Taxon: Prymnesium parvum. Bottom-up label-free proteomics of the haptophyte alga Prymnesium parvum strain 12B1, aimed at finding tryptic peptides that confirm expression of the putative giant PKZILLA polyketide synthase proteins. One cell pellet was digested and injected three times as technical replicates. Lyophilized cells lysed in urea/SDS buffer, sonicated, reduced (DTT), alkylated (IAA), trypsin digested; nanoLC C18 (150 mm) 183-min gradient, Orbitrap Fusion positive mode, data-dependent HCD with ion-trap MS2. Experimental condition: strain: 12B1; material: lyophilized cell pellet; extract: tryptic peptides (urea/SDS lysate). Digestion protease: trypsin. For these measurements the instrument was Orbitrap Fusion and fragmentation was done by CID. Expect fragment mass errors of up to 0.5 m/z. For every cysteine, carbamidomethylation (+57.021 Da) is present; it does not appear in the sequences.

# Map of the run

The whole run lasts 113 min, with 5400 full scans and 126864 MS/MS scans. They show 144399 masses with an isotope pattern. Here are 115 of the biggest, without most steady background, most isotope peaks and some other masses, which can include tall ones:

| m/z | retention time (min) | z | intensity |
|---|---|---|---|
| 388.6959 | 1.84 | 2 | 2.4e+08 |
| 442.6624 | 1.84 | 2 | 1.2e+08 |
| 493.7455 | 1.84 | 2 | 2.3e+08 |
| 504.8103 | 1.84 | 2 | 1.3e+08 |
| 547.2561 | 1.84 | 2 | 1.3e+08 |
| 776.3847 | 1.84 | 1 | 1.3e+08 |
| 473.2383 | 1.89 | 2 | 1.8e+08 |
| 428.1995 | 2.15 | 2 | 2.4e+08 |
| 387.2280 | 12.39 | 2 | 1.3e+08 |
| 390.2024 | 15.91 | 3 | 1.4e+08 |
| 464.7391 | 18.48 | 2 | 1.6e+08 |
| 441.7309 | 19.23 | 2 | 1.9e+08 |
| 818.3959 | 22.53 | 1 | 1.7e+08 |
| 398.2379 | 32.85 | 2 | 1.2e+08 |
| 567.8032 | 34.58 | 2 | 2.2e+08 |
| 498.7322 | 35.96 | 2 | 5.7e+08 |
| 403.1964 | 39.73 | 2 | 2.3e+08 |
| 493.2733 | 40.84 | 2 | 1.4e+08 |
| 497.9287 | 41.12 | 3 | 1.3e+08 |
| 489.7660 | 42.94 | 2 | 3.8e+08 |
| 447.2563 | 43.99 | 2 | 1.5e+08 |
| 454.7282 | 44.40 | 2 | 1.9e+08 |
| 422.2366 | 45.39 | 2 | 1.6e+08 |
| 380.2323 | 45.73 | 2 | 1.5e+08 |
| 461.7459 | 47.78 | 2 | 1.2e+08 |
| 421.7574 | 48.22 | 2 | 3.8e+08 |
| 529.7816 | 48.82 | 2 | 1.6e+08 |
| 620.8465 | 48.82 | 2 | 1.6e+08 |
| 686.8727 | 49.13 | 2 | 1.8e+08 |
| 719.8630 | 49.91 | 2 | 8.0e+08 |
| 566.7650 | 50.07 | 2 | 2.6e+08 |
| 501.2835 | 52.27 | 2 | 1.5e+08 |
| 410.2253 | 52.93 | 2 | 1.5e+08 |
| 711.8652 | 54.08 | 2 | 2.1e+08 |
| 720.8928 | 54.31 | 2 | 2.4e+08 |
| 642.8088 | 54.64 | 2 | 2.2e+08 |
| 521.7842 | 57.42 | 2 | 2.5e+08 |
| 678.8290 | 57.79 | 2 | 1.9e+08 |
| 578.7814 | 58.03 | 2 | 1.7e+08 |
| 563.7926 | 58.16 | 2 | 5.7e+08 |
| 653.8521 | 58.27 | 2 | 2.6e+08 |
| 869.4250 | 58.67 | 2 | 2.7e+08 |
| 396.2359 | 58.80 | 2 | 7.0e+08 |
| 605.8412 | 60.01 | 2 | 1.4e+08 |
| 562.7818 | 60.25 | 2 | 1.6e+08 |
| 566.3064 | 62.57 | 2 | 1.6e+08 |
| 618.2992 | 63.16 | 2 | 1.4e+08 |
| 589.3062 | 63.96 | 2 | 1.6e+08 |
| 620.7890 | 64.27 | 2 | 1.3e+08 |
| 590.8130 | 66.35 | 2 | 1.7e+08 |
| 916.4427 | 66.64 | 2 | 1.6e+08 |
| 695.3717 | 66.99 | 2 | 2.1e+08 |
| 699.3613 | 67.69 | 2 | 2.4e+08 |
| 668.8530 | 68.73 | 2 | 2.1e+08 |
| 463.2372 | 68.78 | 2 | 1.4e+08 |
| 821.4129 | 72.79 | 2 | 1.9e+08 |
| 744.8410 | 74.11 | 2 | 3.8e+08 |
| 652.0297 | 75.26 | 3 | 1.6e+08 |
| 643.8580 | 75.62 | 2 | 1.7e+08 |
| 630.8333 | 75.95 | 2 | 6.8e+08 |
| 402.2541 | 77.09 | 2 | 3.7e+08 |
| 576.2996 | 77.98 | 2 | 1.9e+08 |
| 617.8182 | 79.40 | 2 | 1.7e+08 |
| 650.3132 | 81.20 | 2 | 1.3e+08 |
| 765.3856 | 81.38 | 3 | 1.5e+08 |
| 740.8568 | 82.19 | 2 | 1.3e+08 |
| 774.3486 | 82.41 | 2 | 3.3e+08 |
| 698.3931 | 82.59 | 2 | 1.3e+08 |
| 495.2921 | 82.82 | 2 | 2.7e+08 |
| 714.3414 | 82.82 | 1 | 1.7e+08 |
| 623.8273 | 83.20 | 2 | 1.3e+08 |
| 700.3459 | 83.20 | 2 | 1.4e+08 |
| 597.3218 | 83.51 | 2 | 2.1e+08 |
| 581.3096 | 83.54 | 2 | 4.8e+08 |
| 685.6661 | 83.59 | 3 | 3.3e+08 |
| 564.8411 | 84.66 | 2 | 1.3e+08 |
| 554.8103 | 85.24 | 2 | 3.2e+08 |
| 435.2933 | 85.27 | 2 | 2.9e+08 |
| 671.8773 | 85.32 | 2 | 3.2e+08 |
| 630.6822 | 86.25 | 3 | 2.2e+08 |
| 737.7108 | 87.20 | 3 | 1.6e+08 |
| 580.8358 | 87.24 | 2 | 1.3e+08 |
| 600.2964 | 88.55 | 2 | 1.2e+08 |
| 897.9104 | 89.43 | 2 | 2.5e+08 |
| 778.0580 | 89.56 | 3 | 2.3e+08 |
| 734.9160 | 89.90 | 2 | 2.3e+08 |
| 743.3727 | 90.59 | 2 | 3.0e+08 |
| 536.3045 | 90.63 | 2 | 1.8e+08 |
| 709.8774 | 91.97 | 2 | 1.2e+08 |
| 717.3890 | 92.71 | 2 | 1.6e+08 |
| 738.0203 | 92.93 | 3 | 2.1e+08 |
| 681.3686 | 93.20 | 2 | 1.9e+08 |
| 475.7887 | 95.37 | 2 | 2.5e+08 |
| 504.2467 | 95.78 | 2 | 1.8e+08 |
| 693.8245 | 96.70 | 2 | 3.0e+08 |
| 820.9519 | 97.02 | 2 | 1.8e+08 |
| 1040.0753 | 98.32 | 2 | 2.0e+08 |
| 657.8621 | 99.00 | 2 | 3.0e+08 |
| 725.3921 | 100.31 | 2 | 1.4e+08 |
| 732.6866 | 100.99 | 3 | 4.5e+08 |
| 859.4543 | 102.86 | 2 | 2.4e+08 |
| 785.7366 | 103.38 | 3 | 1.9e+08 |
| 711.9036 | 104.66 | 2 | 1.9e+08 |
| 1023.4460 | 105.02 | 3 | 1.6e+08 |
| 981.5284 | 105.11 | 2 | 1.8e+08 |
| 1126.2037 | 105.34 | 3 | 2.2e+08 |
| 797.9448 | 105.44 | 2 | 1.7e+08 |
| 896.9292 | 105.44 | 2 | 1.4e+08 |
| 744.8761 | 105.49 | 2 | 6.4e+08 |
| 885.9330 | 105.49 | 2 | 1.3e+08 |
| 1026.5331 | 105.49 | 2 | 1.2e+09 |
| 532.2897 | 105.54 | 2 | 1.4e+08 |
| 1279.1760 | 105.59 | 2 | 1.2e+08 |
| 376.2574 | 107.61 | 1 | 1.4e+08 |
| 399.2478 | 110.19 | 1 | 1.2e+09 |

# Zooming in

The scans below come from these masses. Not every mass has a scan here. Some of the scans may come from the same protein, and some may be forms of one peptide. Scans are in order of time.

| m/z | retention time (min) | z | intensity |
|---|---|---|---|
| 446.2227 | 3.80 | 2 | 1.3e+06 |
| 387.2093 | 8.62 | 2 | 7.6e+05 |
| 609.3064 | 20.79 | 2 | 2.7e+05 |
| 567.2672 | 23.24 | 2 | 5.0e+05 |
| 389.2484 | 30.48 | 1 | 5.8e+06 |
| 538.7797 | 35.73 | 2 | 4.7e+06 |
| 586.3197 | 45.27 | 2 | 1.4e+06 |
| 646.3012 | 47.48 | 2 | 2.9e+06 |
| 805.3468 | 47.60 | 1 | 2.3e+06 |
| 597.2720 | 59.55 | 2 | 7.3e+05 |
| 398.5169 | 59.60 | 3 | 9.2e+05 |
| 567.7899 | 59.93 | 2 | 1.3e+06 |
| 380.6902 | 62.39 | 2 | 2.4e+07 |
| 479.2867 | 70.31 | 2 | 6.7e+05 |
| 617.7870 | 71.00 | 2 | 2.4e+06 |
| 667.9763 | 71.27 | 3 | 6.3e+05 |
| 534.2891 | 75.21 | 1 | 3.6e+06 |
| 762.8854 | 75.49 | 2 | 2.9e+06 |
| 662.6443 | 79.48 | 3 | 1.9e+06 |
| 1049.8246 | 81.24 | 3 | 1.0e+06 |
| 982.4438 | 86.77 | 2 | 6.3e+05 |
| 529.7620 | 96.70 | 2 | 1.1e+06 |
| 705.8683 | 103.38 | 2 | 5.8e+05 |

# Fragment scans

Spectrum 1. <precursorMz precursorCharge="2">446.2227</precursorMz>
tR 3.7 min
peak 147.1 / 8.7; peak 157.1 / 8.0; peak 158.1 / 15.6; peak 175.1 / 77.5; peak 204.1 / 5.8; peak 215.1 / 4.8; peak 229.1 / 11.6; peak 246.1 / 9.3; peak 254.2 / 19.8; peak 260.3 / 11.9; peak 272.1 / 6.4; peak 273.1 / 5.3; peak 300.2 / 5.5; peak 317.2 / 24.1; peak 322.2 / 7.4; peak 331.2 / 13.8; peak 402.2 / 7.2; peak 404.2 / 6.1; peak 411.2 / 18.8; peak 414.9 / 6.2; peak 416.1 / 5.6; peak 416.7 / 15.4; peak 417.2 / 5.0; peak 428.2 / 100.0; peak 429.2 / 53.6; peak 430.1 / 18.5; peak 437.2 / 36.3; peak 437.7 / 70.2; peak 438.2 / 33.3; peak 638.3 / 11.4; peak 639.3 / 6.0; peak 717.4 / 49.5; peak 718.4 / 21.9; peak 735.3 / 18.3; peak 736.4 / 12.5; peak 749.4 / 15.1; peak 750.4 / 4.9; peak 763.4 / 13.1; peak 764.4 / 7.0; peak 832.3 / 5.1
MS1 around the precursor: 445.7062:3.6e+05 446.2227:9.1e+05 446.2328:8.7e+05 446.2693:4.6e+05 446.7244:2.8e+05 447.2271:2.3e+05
Assignment: RPSNFDR
Estimated confidence: fair, 65%
Not ruled out: none in contention
Source protein: catechol O-methyltransferase (AB1Y20_015536, A0AB34JX18), if the peptide is right
Peak identities: 175.1 y1, 638.3 y5, 735.3 y6, 254.2 b2, 717.4 b6, 157.1 y1-18, 158.1 y1-17, 272.1 y2-18, 437.7 p-18^2+, 639.3 y5 M+1, 718.4 b6 M+1

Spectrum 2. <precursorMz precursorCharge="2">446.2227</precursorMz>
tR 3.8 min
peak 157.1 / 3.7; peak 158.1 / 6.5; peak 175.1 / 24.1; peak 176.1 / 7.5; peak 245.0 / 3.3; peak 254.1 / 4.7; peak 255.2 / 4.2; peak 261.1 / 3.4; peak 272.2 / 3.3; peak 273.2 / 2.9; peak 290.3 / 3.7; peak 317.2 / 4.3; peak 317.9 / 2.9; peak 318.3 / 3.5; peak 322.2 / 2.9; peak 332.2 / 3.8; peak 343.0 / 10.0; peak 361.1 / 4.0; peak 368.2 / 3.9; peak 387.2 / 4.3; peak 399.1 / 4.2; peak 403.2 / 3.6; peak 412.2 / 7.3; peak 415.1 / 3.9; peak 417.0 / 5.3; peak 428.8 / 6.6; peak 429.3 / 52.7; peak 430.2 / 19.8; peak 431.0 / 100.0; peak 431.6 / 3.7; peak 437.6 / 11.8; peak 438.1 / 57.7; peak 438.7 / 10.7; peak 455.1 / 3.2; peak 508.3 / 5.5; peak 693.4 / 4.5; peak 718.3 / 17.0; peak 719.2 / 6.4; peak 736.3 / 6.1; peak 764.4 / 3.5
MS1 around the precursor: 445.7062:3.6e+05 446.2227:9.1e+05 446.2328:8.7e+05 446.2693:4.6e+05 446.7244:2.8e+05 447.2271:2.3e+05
Assignment: RPSNFDR
Estimated confidence: fair, 75%
Not ruled out: none in contention
Source protein: catechol O-methyltransferase (AB1Y20_015536, A0AB34JX18), if the peptide is right
Peak identities: 175.1 y1, 290.3 y2, 254.1 b2, 455.1 b4, 157.1 y1-18, 158.1 y1-17, 272.2 y2-18, 718.3 y6-17, 719.2 y6-17 M+1

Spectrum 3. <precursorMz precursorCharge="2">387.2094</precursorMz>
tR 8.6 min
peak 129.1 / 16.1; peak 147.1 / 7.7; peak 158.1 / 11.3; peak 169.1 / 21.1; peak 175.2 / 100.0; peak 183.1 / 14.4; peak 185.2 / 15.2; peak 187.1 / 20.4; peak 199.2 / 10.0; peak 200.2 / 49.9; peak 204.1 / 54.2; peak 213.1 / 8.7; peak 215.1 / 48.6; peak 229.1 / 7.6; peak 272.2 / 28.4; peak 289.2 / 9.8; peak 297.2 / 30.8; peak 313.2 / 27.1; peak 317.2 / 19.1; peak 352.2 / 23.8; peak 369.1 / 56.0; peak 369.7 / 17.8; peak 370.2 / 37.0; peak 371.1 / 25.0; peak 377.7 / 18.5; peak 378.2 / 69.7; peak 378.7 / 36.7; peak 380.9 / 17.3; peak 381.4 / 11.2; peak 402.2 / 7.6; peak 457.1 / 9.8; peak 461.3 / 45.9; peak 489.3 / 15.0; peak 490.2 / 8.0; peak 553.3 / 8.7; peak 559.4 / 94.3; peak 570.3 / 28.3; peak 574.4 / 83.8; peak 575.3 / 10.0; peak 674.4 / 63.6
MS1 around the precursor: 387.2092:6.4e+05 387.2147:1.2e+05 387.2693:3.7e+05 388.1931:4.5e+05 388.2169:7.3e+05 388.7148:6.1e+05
Assignment: VDNQIGK
Estimated confidence: firm, 98%
Not ruled out: none in contention
Source protein: T-complex protein 1 subunit epsilon (AB1Y20_000202, A0AB34K7T6)
Peak identities: 147.1 y1, 204.1 y2, 317.2 y3, 559.4 y5, 674.4 y6, 215.1 b2, 457.1 b4, 570.3 b5, 129.1 y1-18, 553.3 b5-17, 187.1 a2 or y2-17, 378.2 p-18^2+

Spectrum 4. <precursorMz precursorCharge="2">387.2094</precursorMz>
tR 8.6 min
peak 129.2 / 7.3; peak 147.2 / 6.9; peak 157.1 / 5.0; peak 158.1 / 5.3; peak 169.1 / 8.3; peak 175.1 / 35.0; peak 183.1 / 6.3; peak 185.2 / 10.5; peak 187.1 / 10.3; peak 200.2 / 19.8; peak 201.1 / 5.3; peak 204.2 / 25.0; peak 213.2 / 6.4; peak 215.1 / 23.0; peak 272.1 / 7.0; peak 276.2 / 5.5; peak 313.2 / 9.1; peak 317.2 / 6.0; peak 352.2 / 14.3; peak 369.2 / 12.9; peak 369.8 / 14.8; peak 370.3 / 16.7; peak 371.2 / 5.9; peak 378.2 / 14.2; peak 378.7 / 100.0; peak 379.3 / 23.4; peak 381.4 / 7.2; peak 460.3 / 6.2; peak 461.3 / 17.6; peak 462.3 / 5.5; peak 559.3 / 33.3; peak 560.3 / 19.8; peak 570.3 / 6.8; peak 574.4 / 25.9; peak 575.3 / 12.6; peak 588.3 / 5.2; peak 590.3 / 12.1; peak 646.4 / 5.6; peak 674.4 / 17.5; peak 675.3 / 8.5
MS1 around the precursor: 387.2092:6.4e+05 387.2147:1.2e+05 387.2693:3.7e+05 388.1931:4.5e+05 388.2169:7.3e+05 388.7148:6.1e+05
The same precursor as scan 3 and at about the same time. Shared peaks include scan 3's b2, b5, y1, y2, y3, y5 and y6.
Assignment: VDNQIGK
Estimated confidence: firm, 99%
Not ruled out: none in contention
Source protein: T-complex protein 1 subunit epsilon (AB1Y20_000202, A0AB34K7T6)
Peak identities: 147.2 y1, 204.2 y2, 317.2 y3, 559.3 y5, 674.4 y6, 215.1 b2, 570.3 b5, 129.2 y1-18, 187.1 a2 or y2-17, 378.2 p-18^2+, 675.3 y6 M+1

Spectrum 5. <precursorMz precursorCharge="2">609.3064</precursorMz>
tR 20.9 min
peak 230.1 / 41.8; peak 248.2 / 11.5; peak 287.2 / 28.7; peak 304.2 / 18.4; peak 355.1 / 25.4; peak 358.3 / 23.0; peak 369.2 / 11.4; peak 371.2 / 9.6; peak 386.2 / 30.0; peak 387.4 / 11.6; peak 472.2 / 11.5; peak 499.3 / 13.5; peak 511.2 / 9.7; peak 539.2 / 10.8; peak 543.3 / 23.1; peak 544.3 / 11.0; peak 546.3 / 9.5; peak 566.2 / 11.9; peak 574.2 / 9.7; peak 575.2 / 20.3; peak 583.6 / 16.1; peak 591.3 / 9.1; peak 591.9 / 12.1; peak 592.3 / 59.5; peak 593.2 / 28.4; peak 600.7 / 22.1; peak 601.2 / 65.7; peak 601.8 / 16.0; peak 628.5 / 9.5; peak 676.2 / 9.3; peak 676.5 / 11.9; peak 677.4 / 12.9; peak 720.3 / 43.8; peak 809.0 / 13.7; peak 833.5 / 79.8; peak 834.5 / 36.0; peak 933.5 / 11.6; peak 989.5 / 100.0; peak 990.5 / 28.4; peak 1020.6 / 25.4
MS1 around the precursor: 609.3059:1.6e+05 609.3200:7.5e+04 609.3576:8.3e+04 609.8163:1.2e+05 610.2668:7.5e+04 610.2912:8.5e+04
Assignment: VVSQQTEDGVR
Estimated confidence: tentative, 60%
Not ruled out: none in contention
Source protein: Poly [ADP-ribose] polymerase (AB1Y20_018644, A0AB34JPP7), if the peptide is right
Peak identities: 575.2 y5, 676.5 y6, 386.2 a4, 601.2 p-17^2+

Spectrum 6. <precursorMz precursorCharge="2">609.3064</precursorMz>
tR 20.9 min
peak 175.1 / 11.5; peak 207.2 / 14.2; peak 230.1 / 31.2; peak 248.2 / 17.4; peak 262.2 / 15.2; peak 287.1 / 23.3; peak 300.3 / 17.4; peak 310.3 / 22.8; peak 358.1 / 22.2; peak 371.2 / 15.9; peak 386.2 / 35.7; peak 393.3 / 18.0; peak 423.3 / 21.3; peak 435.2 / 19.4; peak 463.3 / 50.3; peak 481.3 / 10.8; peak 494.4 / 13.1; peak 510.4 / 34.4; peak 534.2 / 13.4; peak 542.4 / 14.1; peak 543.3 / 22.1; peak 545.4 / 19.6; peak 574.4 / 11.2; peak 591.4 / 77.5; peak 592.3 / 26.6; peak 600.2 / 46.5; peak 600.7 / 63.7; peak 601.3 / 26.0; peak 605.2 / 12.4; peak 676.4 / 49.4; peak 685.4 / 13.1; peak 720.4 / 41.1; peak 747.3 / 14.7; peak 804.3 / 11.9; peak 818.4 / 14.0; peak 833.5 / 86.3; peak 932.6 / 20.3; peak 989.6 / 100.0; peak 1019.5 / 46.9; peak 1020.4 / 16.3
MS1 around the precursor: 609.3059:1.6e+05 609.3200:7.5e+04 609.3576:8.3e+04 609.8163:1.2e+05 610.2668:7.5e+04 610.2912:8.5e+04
Assignment: VVSQQTEDGVR
Estimated confidence: good, 90%
Not ruled out: none in contention
Source protein: Poly [ADP-ribose] polymerase (AB1Y20_018644, A0AB34JPP7)
Peak identities: 175.1 y1, 676.4 y6, 804.3 y7, 932.6 y8, 1019.5 y9, 510.4 y9^2+, 542.4 b5, 600.7 p-18^2+, 1020.4 y9 M+1

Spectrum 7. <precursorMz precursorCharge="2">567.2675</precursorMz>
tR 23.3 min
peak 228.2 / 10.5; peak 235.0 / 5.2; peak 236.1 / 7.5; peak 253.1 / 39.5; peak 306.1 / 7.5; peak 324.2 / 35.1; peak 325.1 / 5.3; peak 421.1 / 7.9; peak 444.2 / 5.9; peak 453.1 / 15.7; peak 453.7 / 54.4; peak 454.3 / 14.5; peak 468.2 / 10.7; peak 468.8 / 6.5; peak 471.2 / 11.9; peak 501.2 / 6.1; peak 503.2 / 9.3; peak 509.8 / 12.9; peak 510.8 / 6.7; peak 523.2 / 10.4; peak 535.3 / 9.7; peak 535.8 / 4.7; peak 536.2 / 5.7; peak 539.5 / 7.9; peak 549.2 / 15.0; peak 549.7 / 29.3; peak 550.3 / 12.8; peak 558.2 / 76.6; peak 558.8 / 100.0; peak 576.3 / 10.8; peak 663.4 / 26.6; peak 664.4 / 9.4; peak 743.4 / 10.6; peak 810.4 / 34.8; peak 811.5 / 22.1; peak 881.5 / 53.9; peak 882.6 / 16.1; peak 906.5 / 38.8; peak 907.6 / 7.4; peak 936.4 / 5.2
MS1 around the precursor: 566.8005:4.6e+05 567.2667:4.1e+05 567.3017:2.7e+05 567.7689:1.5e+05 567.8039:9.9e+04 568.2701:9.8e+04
Assignment: DHAFSTATGAR
Estimated confidence: firm, 99%
Not ruled out: none in contention
Source protein: GST N-terminal domain-containing protein (AB1Y20_010775, A0AB34ISD6)
Peak identities: 576.3 y6, 663.4 y7, 810.4 y8, 881.5 y9, 509.8 y10^2+, 253.1 b2, 324.2 b3, 471.2 b4, 228.2 y2-18, 235.0 b2-18, 236.1 b2-17, 306.1 b3-18, 453.1 b4-18, 558.8 p-18^2+, 664.4 y7 M+1, 811.5 y8 M+1, 882.6 y9 M+1

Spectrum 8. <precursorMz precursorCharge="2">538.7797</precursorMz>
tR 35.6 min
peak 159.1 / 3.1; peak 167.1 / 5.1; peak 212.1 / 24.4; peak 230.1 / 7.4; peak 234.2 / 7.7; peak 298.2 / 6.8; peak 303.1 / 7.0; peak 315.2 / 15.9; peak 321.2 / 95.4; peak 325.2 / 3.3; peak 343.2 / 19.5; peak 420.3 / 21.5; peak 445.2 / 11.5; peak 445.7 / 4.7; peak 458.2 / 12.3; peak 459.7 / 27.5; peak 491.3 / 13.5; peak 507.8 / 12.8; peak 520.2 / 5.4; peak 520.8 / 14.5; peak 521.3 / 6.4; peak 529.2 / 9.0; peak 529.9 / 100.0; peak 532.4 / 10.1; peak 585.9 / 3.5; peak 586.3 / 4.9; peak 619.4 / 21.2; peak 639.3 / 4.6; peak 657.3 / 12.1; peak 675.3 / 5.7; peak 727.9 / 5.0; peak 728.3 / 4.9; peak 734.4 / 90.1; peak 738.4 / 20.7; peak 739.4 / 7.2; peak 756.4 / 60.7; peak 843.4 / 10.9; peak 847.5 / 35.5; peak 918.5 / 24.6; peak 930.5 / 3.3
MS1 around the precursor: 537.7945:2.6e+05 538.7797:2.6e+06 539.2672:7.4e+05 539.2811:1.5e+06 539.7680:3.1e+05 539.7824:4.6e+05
Assignment: GTALDQAVSSK
Estimated confidence: firm, 99%
Not ruled out: none in contention
Source protein: catechol O-methyltransferase (AB1Y20_015536, A0AB34JX18)
Peak identities: 234.2 y2, 321.2 y3, 420.3 y4, 491.3 y5, 619.4 y6, 734.4 y7, 847.5 y8, 918.5 y9, 459.7 y9^2+, 159.1 b2, 230.1 b3, 343.2 b4, 458.2 b5, 586.3 b6, 657.3 b7, 756.4 b8, 843.4 b9, 930.5 b10, 303.1 y3-18, 212.1 b3-18, 325.2 b4-18, 639.3 b7-18, 738.4 b8-18, 315.2 a4, 529.9 p-18^2+

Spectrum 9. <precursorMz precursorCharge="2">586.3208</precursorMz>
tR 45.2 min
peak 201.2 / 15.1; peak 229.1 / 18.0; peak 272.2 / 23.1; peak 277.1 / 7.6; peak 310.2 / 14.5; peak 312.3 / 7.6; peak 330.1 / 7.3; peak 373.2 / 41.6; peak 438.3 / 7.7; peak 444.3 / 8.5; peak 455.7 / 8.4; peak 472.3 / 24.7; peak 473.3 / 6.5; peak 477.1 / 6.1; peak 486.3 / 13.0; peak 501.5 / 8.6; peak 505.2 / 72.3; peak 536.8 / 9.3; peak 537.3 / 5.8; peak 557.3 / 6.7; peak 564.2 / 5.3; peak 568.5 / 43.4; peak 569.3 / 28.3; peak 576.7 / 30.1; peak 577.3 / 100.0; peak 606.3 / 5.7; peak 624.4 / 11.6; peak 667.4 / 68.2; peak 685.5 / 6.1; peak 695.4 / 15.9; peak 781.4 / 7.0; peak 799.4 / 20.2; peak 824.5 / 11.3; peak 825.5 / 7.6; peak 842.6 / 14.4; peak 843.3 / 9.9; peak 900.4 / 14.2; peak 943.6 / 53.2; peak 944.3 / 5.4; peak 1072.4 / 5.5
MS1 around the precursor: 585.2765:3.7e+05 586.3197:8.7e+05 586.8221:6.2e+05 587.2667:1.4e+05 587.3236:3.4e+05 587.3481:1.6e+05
Assignment: SLQTGQLATPR
Estimated confidence: firm, 98%
Not ruled out: none in contention
Source protein: Integrin alpha-2 domain-containing protein (AB1Y20_010409, A0AB34IRB7)
Peak identities: 272.2 y2, 373.2 y3, 444.3 y4, 557.3 y5, 685.5 y6, 486.3 y9^2+, 201.2 b2, 799.4 b8, 900.4 b9, 312.3 b3-17, 781.4 b8-18, 577.3 p-18^2+

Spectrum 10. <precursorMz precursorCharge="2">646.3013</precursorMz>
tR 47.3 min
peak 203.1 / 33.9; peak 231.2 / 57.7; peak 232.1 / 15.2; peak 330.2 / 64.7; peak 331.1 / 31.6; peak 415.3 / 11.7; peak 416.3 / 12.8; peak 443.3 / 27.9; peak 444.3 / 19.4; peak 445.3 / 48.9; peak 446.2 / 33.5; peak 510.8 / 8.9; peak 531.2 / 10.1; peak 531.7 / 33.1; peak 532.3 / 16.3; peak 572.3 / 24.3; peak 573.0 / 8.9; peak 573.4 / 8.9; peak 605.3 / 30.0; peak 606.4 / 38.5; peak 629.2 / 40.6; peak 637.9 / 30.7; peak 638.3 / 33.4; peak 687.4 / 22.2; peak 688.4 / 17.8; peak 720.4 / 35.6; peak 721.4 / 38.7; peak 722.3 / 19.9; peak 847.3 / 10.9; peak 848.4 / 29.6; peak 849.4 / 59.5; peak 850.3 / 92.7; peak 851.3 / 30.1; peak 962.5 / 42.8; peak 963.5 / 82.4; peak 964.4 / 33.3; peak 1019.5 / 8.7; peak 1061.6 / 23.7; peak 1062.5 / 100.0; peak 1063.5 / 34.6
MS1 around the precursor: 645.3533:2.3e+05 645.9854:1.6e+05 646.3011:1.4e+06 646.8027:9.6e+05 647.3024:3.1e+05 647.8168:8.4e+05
Assignment: MVVIEDCPNSK
Estimated confidence: firm, 99%
Not ruled out: none in contention
Source protein: T-complex protein 1 subunit epsilon (AB1Y20_000202, A0AB34K7T6)
Peak identities: 445.3 y4, 605.3 y5, 720.4 y6, 849.4 y7, 962.5 y8, 1061.6 y9, 531.7 y9^2+, 231.2 b2, 330.2 b3, 443.3 b4, 572.3 b5, 687.4 b6, 847.3 b7, 416.3 y7-18^2+, 203.1 a2, 415.3 a4

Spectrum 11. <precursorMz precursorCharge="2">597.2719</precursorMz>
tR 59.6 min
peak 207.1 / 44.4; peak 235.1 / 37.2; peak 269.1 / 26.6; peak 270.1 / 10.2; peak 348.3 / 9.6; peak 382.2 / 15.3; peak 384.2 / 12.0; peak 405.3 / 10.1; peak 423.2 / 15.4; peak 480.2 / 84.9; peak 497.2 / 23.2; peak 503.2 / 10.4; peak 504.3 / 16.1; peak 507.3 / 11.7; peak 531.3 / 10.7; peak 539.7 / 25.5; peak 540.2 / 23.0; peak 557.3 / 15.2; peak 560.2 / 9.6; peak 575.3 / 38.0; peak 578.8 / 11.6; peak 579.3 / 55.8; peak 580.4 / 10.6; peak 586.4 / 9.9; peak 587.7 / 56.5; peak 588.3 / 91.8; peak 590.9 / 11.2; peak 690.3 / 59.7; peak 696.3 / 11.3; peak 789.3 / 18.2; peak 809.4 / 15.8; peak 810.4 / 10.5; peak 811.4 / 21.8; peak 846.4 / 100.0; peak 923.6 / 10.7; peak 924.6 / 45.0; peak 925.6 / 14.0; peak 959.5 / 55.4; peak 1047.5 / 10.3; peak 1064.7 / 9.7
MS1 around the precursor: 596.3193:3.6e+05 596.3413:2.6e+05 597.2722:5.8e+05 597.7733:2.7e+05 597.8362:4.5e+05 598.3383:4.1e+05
Assignment: SFLGVDCMHK
Estimated confidence: firm, 99%
Not ruled out: none in contention
Source protein: T-complex protein 1 subunit epsilon (AB1Y20_000202, A0AB34K7T6)
Peak identities: 575.3 y4, 690.3 y5, 789.3 y6, 846.4 y7, 959.5 y8, 480.2 y8^2+, 235.1 b2, 348.3 b3, 405.3 b4, 504.3 b5, 1047.5 b9, 557.3 y4-18, 207.1 a2, 588.3 p-18^2+

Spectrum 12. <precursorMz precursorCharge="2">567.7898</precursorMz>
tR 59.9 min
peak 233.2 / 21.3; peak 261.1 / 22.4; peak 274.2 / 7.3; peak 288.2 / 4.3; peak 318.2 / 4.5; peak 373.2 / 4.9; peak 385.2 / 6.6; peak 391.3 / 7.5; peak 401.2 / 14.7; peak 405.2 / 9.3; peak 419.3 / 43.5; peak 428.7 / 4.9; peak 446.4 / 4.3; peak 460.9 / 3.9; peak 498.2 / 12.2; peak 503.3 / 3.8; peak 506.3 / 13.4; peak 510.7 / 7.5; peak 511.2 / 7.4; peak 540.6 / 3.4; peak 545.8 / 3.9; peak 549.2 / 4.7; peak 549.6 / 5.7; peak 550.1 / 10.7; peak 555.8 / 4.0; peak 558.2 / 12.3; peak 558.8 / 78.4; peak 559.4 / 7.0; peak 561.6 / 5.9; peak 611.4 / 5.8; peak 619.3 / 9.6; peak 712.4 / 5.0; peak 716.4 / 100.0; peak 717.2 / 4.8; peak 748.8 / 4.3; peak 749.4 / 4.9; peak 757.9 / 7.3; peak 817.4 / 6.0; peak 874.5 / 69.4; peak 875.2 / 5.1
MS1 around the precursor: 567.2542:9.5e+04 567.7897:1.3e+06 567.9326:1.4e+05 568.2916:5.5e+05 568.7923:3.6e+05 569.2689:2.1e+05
Assignment: LFGTPESEVR
Estimated confidence: firm, 99%
Not ruled out: none in contention
Source protein: GST N-terminal domain-containing protein (AB1Y20_010775, A0AB34ISD6)
Peak identities: 274.2 y2, 619.3 y5, 716.4 y6, 817.4 y7, 874.5 y8, 511.2 y9^2+, 261.1 b2, 318.2 b3, 419.3 b4, 385.2 y3-18, 401.2 b4-18, 498.2 b5-18, 233.2 a2, 391.3 a4, 558.8 p-18^2+

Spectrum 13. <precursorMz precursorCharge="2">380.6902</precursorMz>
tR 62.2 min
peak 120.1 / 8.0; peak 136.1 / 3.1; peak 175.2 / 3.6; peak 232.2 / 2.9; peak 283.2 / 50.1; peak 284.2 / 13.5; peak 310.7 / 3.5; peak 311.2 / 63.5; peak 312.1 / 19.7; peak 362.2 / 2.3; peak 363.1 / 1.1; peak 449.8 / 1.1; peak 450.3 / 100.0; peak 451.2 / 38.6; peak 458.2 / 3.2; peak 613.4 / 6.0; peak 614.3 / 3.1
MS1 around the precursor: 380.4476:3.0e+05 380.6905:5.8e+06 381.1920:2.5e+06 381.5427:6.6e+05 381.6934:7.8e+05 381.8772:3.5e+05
Assignment: unknown

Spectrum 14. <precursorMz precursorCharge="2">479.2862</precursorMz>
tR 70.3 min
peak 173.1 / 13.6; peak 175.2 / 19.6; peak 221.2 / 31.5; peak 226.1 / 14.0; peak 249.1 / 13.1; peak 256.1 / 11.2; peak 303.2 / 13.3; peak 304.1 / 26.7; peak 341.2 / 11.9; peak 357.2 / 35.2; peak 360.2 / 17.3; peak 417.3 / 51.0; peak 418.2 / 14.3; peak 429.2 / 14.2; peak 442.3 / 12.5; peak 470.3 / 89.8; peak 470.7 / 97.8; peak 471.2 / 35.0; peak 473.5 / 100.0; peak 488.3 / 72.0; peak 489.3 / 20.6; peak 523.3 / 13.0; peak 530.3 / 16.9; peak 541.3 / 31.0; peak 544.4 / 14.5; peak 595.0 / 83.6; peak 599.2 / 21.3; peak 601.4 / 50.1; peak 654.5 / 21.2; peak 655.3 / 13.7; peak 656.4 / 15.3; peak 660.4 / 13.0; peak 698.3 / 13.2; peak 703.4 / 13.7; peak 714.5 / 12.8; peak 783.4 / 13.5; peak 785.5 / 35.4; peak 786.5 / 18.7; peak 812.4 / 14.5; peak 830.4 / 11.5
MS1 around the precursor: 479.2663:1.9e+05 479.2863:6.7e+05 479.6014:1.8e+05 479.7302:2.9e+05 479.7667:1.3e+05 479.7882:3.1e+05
Assignment: ATALLALER
Estimated confidence: firm, 99%
Not ruled out: none in contention
Source protein: GST N-terminal domain-containing protein (AB1Y20_010775, A0AB34ISD6)
Peak identities: 175.2 y1, 304.1 y2, 417.3 y3, 488.3 y4, 601.4 y5, 714.5 y6, 785.5 y7, 173.1 b2, 357.2 b4, 541.3 b6, 654.5 b7, 783.4 b8, 226.1 b3-18, 523.3 b6-18, 442.3 a5, 470.7 p-18^2+, 418.2 y3 M+1, 489.3 y4 M+1, 786.5 y7 M+1

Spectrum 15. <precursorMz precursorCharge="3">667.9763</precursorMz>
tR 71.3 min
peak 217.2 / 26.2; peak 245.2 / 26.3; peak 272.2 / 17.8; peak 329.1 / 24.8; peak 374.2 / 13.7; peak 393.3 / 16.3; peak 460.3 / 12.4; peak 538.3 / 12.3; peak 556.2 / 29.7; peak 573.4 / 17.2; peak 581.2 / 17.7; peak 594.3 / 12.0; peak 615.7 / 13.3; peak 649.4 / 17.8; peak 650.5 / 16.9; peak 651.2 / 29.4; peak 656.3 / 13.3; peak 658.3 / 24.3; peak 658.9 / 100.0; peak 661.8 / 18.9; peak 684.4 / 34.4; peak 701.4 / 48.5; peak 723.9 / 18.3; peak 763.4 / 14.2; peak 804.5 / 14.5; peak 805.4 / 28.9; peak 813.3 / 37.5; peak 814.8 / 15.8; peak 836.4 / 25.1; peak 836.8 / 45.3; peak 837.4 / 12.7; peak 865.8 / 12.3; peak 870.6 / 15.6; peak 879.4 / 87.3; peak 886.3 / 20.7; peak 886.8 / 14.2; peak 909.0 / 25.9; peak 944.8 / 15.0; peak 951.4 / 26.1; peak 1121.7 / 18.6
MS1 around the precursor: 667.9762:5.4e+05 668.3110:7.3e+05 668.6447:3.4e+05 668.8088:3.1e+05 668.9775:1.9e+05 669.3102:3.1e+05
Assignment: IMEESDKVGSIEQYAM(+15.99)R
Estimated confidence: firm, 99%
Not ruled out: none in contention
Source protein: T-complex protein 1 subunit epsilon (AB1Y20_000202, A0AB34K7T6)
Peak identities: 393.3 y3, 556.2 y4, 684.4 y5, 813.3 y6, 649.4 y11^2+, 814.8 y14^2+, 879.4 y15^2+, 944.8 y16^2+, 245.2 b2, 374.2 b3, 723.9 b13^2+, 870.6 y15-18^2+, 217.2 a2, 805.4 b14^2+ or a7

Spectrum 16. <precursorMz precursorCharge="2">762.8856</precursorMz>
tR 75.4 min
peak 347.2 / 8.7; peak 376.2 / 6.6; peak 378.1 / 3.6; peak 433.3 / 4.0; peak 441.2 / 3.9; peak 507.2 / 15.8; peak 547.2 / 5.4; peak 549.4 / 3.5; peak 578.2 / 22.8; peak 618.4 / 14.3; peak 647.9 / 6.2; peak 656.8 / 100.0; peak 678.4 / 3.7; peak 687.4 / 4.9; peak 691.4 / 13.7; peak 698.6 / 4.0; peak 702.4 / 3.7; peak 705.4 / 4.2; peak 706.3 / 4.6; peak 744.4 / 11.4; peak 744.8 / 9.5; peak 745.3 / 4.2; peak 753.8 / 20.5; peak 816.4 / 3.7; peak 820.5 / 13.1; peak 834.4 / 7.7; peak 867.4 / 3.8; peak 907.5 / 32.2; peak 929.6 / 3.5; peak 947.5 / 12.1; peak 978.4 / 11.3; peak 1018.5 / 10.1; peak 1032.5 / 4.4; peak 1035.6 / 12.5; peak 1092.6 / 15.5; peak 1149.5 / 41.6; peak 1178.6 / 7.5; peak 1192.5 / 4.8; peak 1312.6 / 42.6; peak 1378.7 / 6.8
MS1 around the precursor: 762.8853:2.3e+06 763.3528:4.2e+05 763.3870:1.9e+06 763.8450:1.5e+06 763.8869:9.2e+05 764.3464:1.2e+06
Assignment: IVYGGGASEIACSIK
Estimated confidence: firm, 99%
Not ruled out: none in contention
Source protein: T-complex protein 1 subunit epsilon (AB1Y20_000202, A0AB34K7T6)
Peak identities: 347.2 y3, 507.2 y4, 578.2 y5, 691.4 y6, 820.5 y7, 907.5 y8, 978.4 y9, 1035.6 y10, 1092.6 y11, 1149.5 y12, 1312.6 y13, 656.8 y13^2+, 706.3 y14^2+, 376.2 b3, 433.3 b4, 547.2 b6, 618.4 b7, 705.4 b8, 834.4 b9, 947.5 b10, 1018.5 b11, 1178.6 b12, 1378.7 b14, 647.9 y13-18^2+, 687.4 b8-18, 816.4 b9-18, 929.6 b10-18, 753.8 p-18^2+

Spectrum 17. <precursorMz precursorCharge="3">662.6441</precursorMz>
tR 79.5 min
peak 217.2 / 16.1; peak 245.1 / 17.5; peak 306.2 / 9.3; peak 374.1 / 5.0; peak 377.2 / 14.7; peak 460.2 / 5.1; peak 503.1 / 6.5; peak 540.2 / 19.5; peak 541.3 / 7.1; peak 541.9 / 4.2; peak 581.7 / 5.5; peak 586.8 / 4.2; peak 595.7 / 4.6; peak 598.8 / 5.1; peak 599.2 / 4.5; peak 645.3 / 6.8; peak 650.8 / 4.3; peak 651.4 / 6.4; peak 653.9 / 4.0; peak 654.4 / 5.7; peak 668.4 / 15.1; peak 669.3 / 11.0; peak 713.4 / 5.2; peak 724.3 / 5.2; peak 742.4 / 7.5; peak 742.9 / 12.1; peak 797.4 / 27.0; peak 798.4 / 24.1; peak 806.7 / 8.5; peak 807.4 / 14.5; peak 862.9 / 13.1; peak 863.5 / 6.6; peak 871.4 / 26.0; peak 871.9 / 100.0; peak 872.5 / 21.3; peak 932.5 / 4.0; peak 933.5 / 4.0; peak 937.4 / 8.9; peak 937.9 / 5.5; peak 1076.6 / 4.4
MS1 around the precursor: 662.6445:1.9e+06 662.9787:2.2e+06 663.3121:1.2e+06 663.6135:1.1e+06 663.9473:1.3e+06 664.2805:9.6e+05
Relative to scan 15, this peptide measures about 16.00 Da lighter. The peaks in common include scan 15's b2 and b3. Moved by the same mass, divided by the ion's charge: that scan's y3 to 377.2, y4 to 540.2, y5 to 668.4, y6 to 797.4, y14^2+ to 806.7.
Assignment: IMEESDKVGSIEQYAMR
Estimated confidence: firm, 99%
Not ruled out: none in contention
Source protein: T-complex protein 1 subunit epsilon (AB1Y20_000202, A0AB34K7T6)
Peak identities: 306.2 y2, 377.2 y3, 540.2 y4, 668.4 y5, 797.4 y6, 742.4 y13^2+, 806.7 y14^2+, 871.9 y15^2+, 937.4 y16^2+, 245.1 b2, 374.1 b3, 503.1 b4, 932.5 b8, 1076.6 b10, 650.8 b12-18^2+, 217.2 a2, 541.3 y4 M+1

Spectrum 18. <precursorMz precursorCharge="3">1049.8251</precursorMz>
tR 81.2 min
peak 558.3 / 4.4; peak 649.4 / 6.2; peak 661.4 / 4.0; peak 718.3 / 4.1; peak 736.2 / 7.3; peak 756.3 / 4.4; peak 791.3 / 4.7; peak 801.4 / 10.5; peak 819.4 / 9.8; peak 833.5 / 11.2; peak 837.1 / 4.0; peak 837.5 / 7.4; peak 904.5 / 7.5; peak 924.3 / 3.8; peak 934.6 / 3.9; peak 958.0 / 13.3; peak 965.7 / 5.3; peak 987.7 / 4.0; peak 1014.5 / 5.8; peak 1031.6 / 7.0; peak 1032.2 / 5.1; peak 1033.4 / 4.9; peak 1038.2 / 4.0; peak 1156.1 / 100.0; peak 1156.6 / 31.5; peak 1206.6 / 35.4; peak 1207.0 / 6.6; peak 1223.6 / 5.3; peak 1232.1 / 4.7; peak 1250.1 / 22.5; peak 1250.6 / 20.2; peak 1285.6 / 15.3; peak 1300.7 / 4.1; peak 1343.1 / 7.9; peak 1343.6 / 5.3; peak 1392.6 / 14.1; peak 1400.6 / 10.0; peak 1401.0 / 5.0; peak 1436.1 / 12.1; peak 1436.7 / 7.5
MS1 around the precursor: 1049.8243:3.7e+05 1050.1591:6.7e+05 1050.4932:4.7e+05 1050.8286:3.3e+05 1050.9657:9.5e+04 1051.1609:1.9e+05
Assignment: LYADDASTPVSINEAAHPYEVAPSTQSADK
Estimated confidence: firm, 99%
Not ruled out: none in contention
Source protein: Integrin alpha-2 domain-containing protein (AB1Y20_010409, A0AB34IRB7)
Peak identities: 833.5 y8, 904.5 y9, 1392.6 y13, 1014.5 y19^2+, 1156.1 y22^2+, 1285.6 y25^2+, 1343.1 y26^2+, 1400.6 y27^2+, 1436.1 y28^2+, 837.5 b8, 934.6 b9, 1033.4 b10, 1300.7 b25^2+, 819.4 b8-18, 958.0 y18^2+ or y28^3+, 1206.6 y23^2+ or b23^2+, 1250.1 b24^2+ or y24^2+

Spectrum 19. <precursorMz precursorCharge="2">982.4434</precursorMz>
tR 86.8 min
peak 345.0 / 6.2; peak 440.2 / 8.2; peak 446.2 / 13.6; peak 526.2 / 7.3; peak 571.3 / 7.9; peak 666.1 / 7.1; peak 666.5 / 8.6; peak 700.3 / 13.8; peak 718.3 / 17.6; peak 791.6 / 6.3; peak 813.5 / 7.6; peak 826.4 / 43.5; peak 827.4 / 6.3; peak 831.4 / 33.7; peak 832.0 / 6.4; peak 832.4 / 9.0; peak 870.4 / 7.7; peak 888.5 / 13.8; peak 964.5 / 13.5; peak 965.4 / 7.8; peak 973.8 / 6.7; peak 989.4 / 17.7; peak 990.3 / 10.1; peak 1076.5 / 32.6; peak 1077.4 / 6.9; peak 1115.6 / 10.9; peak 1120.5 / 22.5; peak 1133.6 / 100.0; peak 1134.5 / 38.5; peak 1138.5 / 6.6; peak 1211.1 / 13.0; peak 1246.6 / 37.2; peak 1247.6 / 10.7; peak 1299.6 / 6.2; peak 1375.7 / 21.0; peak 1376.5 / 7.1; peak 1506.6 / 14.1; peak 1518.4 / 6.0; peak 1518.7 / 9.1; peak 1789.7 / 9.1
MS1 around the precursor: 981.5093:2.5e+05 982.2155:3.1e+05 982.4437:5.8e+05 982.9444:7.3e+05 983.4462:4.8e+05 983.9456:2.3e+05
Assignment: EVASAMEIGSYCGYTAVR
Estimated confidence: firm, 99%
Not ruled out: none in contention
Source protein: catechol O-methyltransferase (AB1Y20_015536, A0AB34JX18)
Peak identities: 446.2 y4, 666.5 y6, 826.4 y7, 989.4 y8, 1076.5 y9, 1133.6 y10, 1246.6 y11, 1375.7 y12, 1506.6 y13, 718.3 b7, 831.4 b8, 888.5 b9, 1138.5 b11, 1518.7 b14, 1789.7 b17, 1115.6 y10-18, 440.2 b5-18, 571.3 b6-18, 700.3 b7-18, 813.5 b8-18, 870.4 b9-18, 1120.5 b11-18, 827.4 y7 M+1, 990.3 y8 M+1, 1077.4 y9 M+1, 1134.5 y10 M+1, 1247.6 y11 M+1, 1376.5 y12 M+1

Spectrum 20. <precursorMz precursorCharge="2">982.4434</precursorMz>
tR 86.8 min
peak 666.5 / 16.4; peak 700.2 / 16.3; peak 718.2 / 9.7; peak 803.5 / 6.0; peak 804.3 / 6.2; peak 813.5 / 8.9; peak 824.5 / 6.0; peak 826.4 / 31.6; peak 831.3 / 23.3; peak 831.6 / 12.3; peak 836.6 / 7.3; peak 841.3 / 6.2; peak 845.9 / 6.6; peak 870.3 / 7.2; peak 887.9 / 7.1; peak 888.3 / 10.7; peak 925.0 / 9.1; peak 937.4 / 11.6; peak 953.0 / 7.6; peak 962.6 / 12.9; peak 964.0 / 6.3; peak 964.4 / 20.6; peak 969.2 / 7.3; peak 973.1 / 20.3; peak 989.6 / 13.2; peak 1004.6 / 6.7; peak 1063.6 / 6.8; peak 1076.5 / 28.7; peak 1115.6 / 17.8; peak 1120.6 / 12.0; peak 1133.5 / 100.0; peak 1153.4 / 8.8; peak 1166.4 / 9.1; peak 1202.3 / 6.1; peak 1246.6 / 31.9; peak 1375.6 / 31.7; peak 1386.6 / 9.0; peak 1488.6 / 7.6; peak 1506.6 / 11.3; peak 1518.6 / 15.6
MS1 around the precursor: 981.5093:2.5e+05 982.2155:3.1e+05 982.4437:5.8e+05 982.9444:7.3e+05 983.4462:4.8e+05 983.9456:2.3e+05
The same precursor as scan 19 and at about the same time. Recurring here: that scan's y6, y7, y8, y9, y10, y11, y12 and y13.
Assignment: EVASAMEIGSYCGYTAVR
Estimated confidence: firm, 99%
Not ruled out: none in contention
Source protein: catechol O-methyltransferase (AB1Y20_015536, A0AB34JX18)
Peak identities: 666.5 y6, 826.4 y7, 989.6 y8, 1076.5 y9, 1133.5 y10, 1246.6 y11, 1375.6 y12, 1506.6 y13, 718.2 b7, 831.3 b8, 888.3 b9, 1518.6 b14, 1115.6 y10-18, 1488.6 y13-18, 700.2 b7-18, 813.5 b8-18, 870.3 b9-18, 1120.6 b11-18, 803.5 a8

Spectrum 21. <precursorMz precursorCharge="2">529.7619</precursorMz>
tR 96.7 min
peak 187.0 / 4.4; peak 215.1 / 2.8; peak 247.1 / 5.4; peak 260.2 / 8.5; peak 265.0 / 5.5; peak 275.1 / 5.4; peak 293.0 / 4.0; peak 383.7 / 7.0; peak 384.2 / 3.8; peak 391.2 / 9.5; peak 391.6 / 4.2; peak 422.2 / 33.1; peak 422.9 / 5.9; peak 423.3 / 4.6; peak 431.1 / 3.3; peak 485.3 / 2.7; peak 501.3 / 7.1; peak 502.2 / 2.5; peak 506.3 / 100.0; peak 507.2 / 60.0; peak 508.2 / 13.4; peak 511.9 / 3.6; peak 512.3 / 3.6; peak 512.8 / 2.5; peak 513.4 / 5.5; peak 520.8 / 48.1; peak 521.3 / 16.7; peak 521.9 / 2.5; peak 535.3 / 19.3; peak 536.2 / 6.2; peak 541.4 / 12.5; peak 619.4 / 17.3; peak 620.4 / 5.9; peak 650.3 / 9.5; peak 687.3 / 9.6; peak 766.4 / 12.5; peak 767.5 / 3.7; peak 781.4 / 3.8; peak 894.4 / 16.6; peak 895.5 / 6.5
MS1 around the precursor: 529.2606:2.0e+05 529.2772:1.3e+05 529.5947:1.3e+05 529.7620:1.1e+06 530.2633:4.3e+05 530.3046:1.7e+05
Assignment: EYFIDMIK
Estimated confidence: firm, 99%
Not ruled out: none in contention
Source protein: T-complex protein 1 subunit epsilon (AB1Y20_000202, A0AB34K7T6)
Peak identities: 260.2 y2, 391.2 y3, 506.3 y4, 619.4 y5, 766.4 y6, 383.7 y6^2+, 293.0 b2, 275.1 b2-18, 422.2 b3-18, 535.3 b4-18, 650.3 b5-18, 781.4 b6-18, 894.4 b7-18, 520.8 p-18^2+, 536.2 b4-18 M+1, 620.4 y5 M+1, 767.5 y6 M+1, 895.5 b7-18 M+1

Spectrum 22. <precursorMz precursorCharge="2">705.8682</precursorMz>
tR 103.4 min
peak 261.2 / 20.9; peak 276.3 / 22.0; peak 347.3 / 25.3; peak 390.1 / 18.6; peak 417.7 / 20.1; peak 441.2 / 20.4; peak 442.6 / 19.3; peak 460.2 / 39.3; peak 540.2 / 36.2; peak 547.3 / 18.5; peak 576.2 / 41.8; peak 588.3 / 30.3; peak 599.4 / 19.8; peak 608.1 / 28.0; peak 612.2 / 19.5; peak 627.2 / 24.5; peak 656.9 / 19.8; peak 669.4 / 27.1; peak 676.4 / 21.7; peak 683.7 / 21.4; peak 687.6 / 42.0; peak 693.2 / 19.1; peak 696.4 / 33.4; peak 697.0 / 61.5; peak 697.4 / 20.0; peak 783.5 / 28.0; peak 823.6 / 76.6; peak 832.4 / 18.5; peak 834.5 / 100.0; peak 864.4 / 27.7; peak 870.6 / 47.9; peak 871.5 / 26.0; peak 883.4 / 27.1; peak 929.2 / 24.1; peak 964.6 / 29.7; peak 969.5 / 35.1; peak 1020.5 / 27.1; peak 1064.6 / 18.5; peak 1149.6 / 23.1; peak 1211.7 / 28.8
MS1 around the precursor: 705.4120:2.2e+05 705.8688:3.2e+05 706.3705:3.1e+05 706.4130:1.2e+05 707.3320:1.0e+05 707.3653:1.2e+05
Assignment: AFQQIFESIATR
Estimated confidence: firm, 99%
Not ruled out: none in contention
Source protein: Kinesin-like protein (AB1Y20_021324, A0AB34JIE1)
Peak identities: 276.3 y2, 460.2 y4, 547.3 y5, 676.4 y6, 823.6 y7, 588.3 b5, 864.4 b7, 347.3 y3 or b3, 1064.6 b9 or y9, 697.0 p-18^2+

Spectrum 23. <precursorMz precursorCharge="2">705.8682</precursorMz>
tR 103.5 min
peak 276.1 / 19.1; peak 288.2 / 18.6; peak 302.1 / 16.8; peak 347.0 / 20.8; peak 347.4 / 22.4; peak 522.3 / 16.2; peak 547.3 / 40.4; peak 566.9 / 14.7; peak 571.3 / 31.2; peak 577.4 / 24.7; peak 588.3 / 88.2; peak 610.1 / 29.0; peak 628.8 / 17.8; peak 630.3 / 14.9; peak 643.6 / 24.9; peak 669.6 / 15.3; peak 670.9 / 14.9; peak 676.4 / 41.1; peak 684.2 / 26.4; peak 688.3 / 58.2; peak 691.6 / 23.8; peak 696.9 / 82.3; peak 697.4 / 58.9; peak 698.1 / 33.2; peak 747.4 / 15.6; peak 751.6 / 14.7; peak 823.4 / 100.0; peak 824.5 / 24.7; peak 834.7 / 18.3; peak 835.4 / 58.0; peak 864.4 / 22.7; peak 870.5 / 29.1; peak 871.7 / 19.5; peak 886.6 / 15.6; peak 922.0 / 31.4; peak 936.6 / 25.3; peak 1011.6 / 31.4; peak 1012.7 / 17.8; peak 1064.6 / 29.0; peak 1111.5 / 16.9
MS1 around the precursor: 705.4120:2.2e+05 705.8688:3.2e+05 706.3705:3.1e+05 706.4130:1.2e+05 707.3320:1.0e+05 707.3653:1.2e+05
The same precursor as scan 22 and at about the same time. Recurring here: that scan's b5, b7, y2, y5, y6 and y7.
Assignment: AFQQIFESIATR
Estimated confidence: firm, 99%
Not ruled out: none in contention
Source protein: Kinesin-like protein (AB1Y20_021324, A0AB34JIE1)
Peak identities: 276.1 y2, 547.3 y5, 676.4 y6, 823.4 y7, 936.6 y8, 588.3 b5, 864.4 b7, 571.3 b5-17, 347.4 y3 or b3, 1064.6 y9 or b9, 696.9 p-18^2+, 824.5 y7 M+1

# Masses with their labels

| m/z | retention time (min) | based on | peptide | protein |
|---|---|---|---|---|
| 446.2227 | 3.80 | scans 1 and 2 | RPSNFDR (uncertain) | catechol O-methyltransferase (A0AB34JX18), if the peptide is right |
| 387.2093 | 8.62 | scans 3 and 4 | VDNQIGK | T-complex protein 1 subunit epsilon (A0AB34K7T6) |
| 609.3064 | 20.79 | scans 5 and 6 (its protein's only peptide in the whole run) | VVSQQTEDGVR | Poly [ADP-ribose] polymerase (A0AB34JPP7) (rests on one peptide) |
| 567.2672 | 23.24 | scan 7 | DHAFSTATGAR | GST N-terminal domain-containing protein (A0AB34ISD6) |
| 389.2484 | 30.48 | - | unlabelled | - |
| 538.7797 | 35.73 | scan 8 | GTALDQAVSSK | catechol O-methyltransferase (A0AB34JX18) |
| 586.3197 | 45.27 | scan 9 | SLQTGQLATPR | Integrin alpha-2 domain-containing protein (A0AB34IRB7) |
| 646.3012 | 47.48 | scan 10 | MVVIEDCPNSK | T-complex protein 1 subunit epsilon (A0AB34K7T6) |
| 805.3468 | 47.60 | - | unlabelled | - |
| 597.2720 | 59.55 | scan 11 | SFLGVDCMHK | T-complex protein 1 subunit epsilon (A0AB34K7T6) |
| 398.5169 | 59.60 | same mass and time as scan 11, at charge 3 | SFLGVDCMHK | T-complex protein 1 subunit epsilon (A0AB34K7T6) |
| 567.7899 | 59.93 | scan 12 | LFGTPESEVR | GST N-terminal domain-containing protein (A0AB34ISD6) |
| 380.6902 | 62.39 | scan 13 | unlabelled | - |
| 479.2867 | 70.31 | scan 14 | ATALLALER | GST N-terminal domain-containing protein (A0AB34ISD6) |
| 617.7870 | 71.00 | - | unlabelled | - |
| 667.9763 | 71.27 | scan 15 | IMEESDKVGSIEQYAM(+15.99)R | T-complex protein 1 subunit epsilon (A0AB34K7T6) |
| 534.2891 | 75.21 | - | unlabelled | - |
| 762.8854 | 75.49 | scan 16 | IVYGGGASEIACSIK | T-complex protein 1 subunit epsilon (A0AB34K7T6) |
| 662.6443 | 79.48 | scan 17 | IMEESDKVGSIEQYAMR | T-complex protein 1 subunit epsilon (A0AB34K7T6) |
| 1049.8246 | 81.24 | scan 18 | LYADDASTPVSINEAAHPYEVAPSTQSADK | Integrin alpha-2 domain-containing protein (A0AB34IRB7) |
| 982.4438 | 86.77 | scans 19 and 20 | EVASAMEIGSYCGYTAVR | catechol O-methyltransferase (A0AB34JX18) |
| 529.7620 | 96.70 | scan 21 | EYFIDMIK | T-complex protein 1 subunit epsilon (A0AB34K7T6) |
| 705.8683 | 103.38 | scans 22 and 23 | AFQQIFESIATR | Kinesin-like protein (A0AB34JIE1) |

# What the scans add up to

- Scans 3, 4, 10, 11, 15, 16, 17 and 21: 6 peptides of T-complex protein 1 subunit epsilon (AB1Y20_000202, A0AB34K7T6). These scans cover residues 79-85, 277-284, 365-375, 412-443 and 481-490 of its 534 residues.
- Scans 7, 12 and 14: 3 peptides of GST N-terminal domain-containing protein (AB1Y20_010775, A0AB34ISD6). These scans cover residues 57-67, 90-99 and 195-203 of its 494 residues.
- Scans 8, 19 and 20: 2 peptides of catechol O-methyltransferase (AB1Y20_015536, A0AB34JX18). These scans cover residues 88-116 of its 261 residues. Scans 1 and 2 may belong here too.
- Scans 9 and 18: 2 peptides of Integrin alpha-2 domain-containing protein (AB1Y20_010409, A0AB34IRB7). These scans cover residues 16-26 and 478-507 of its 744 residues.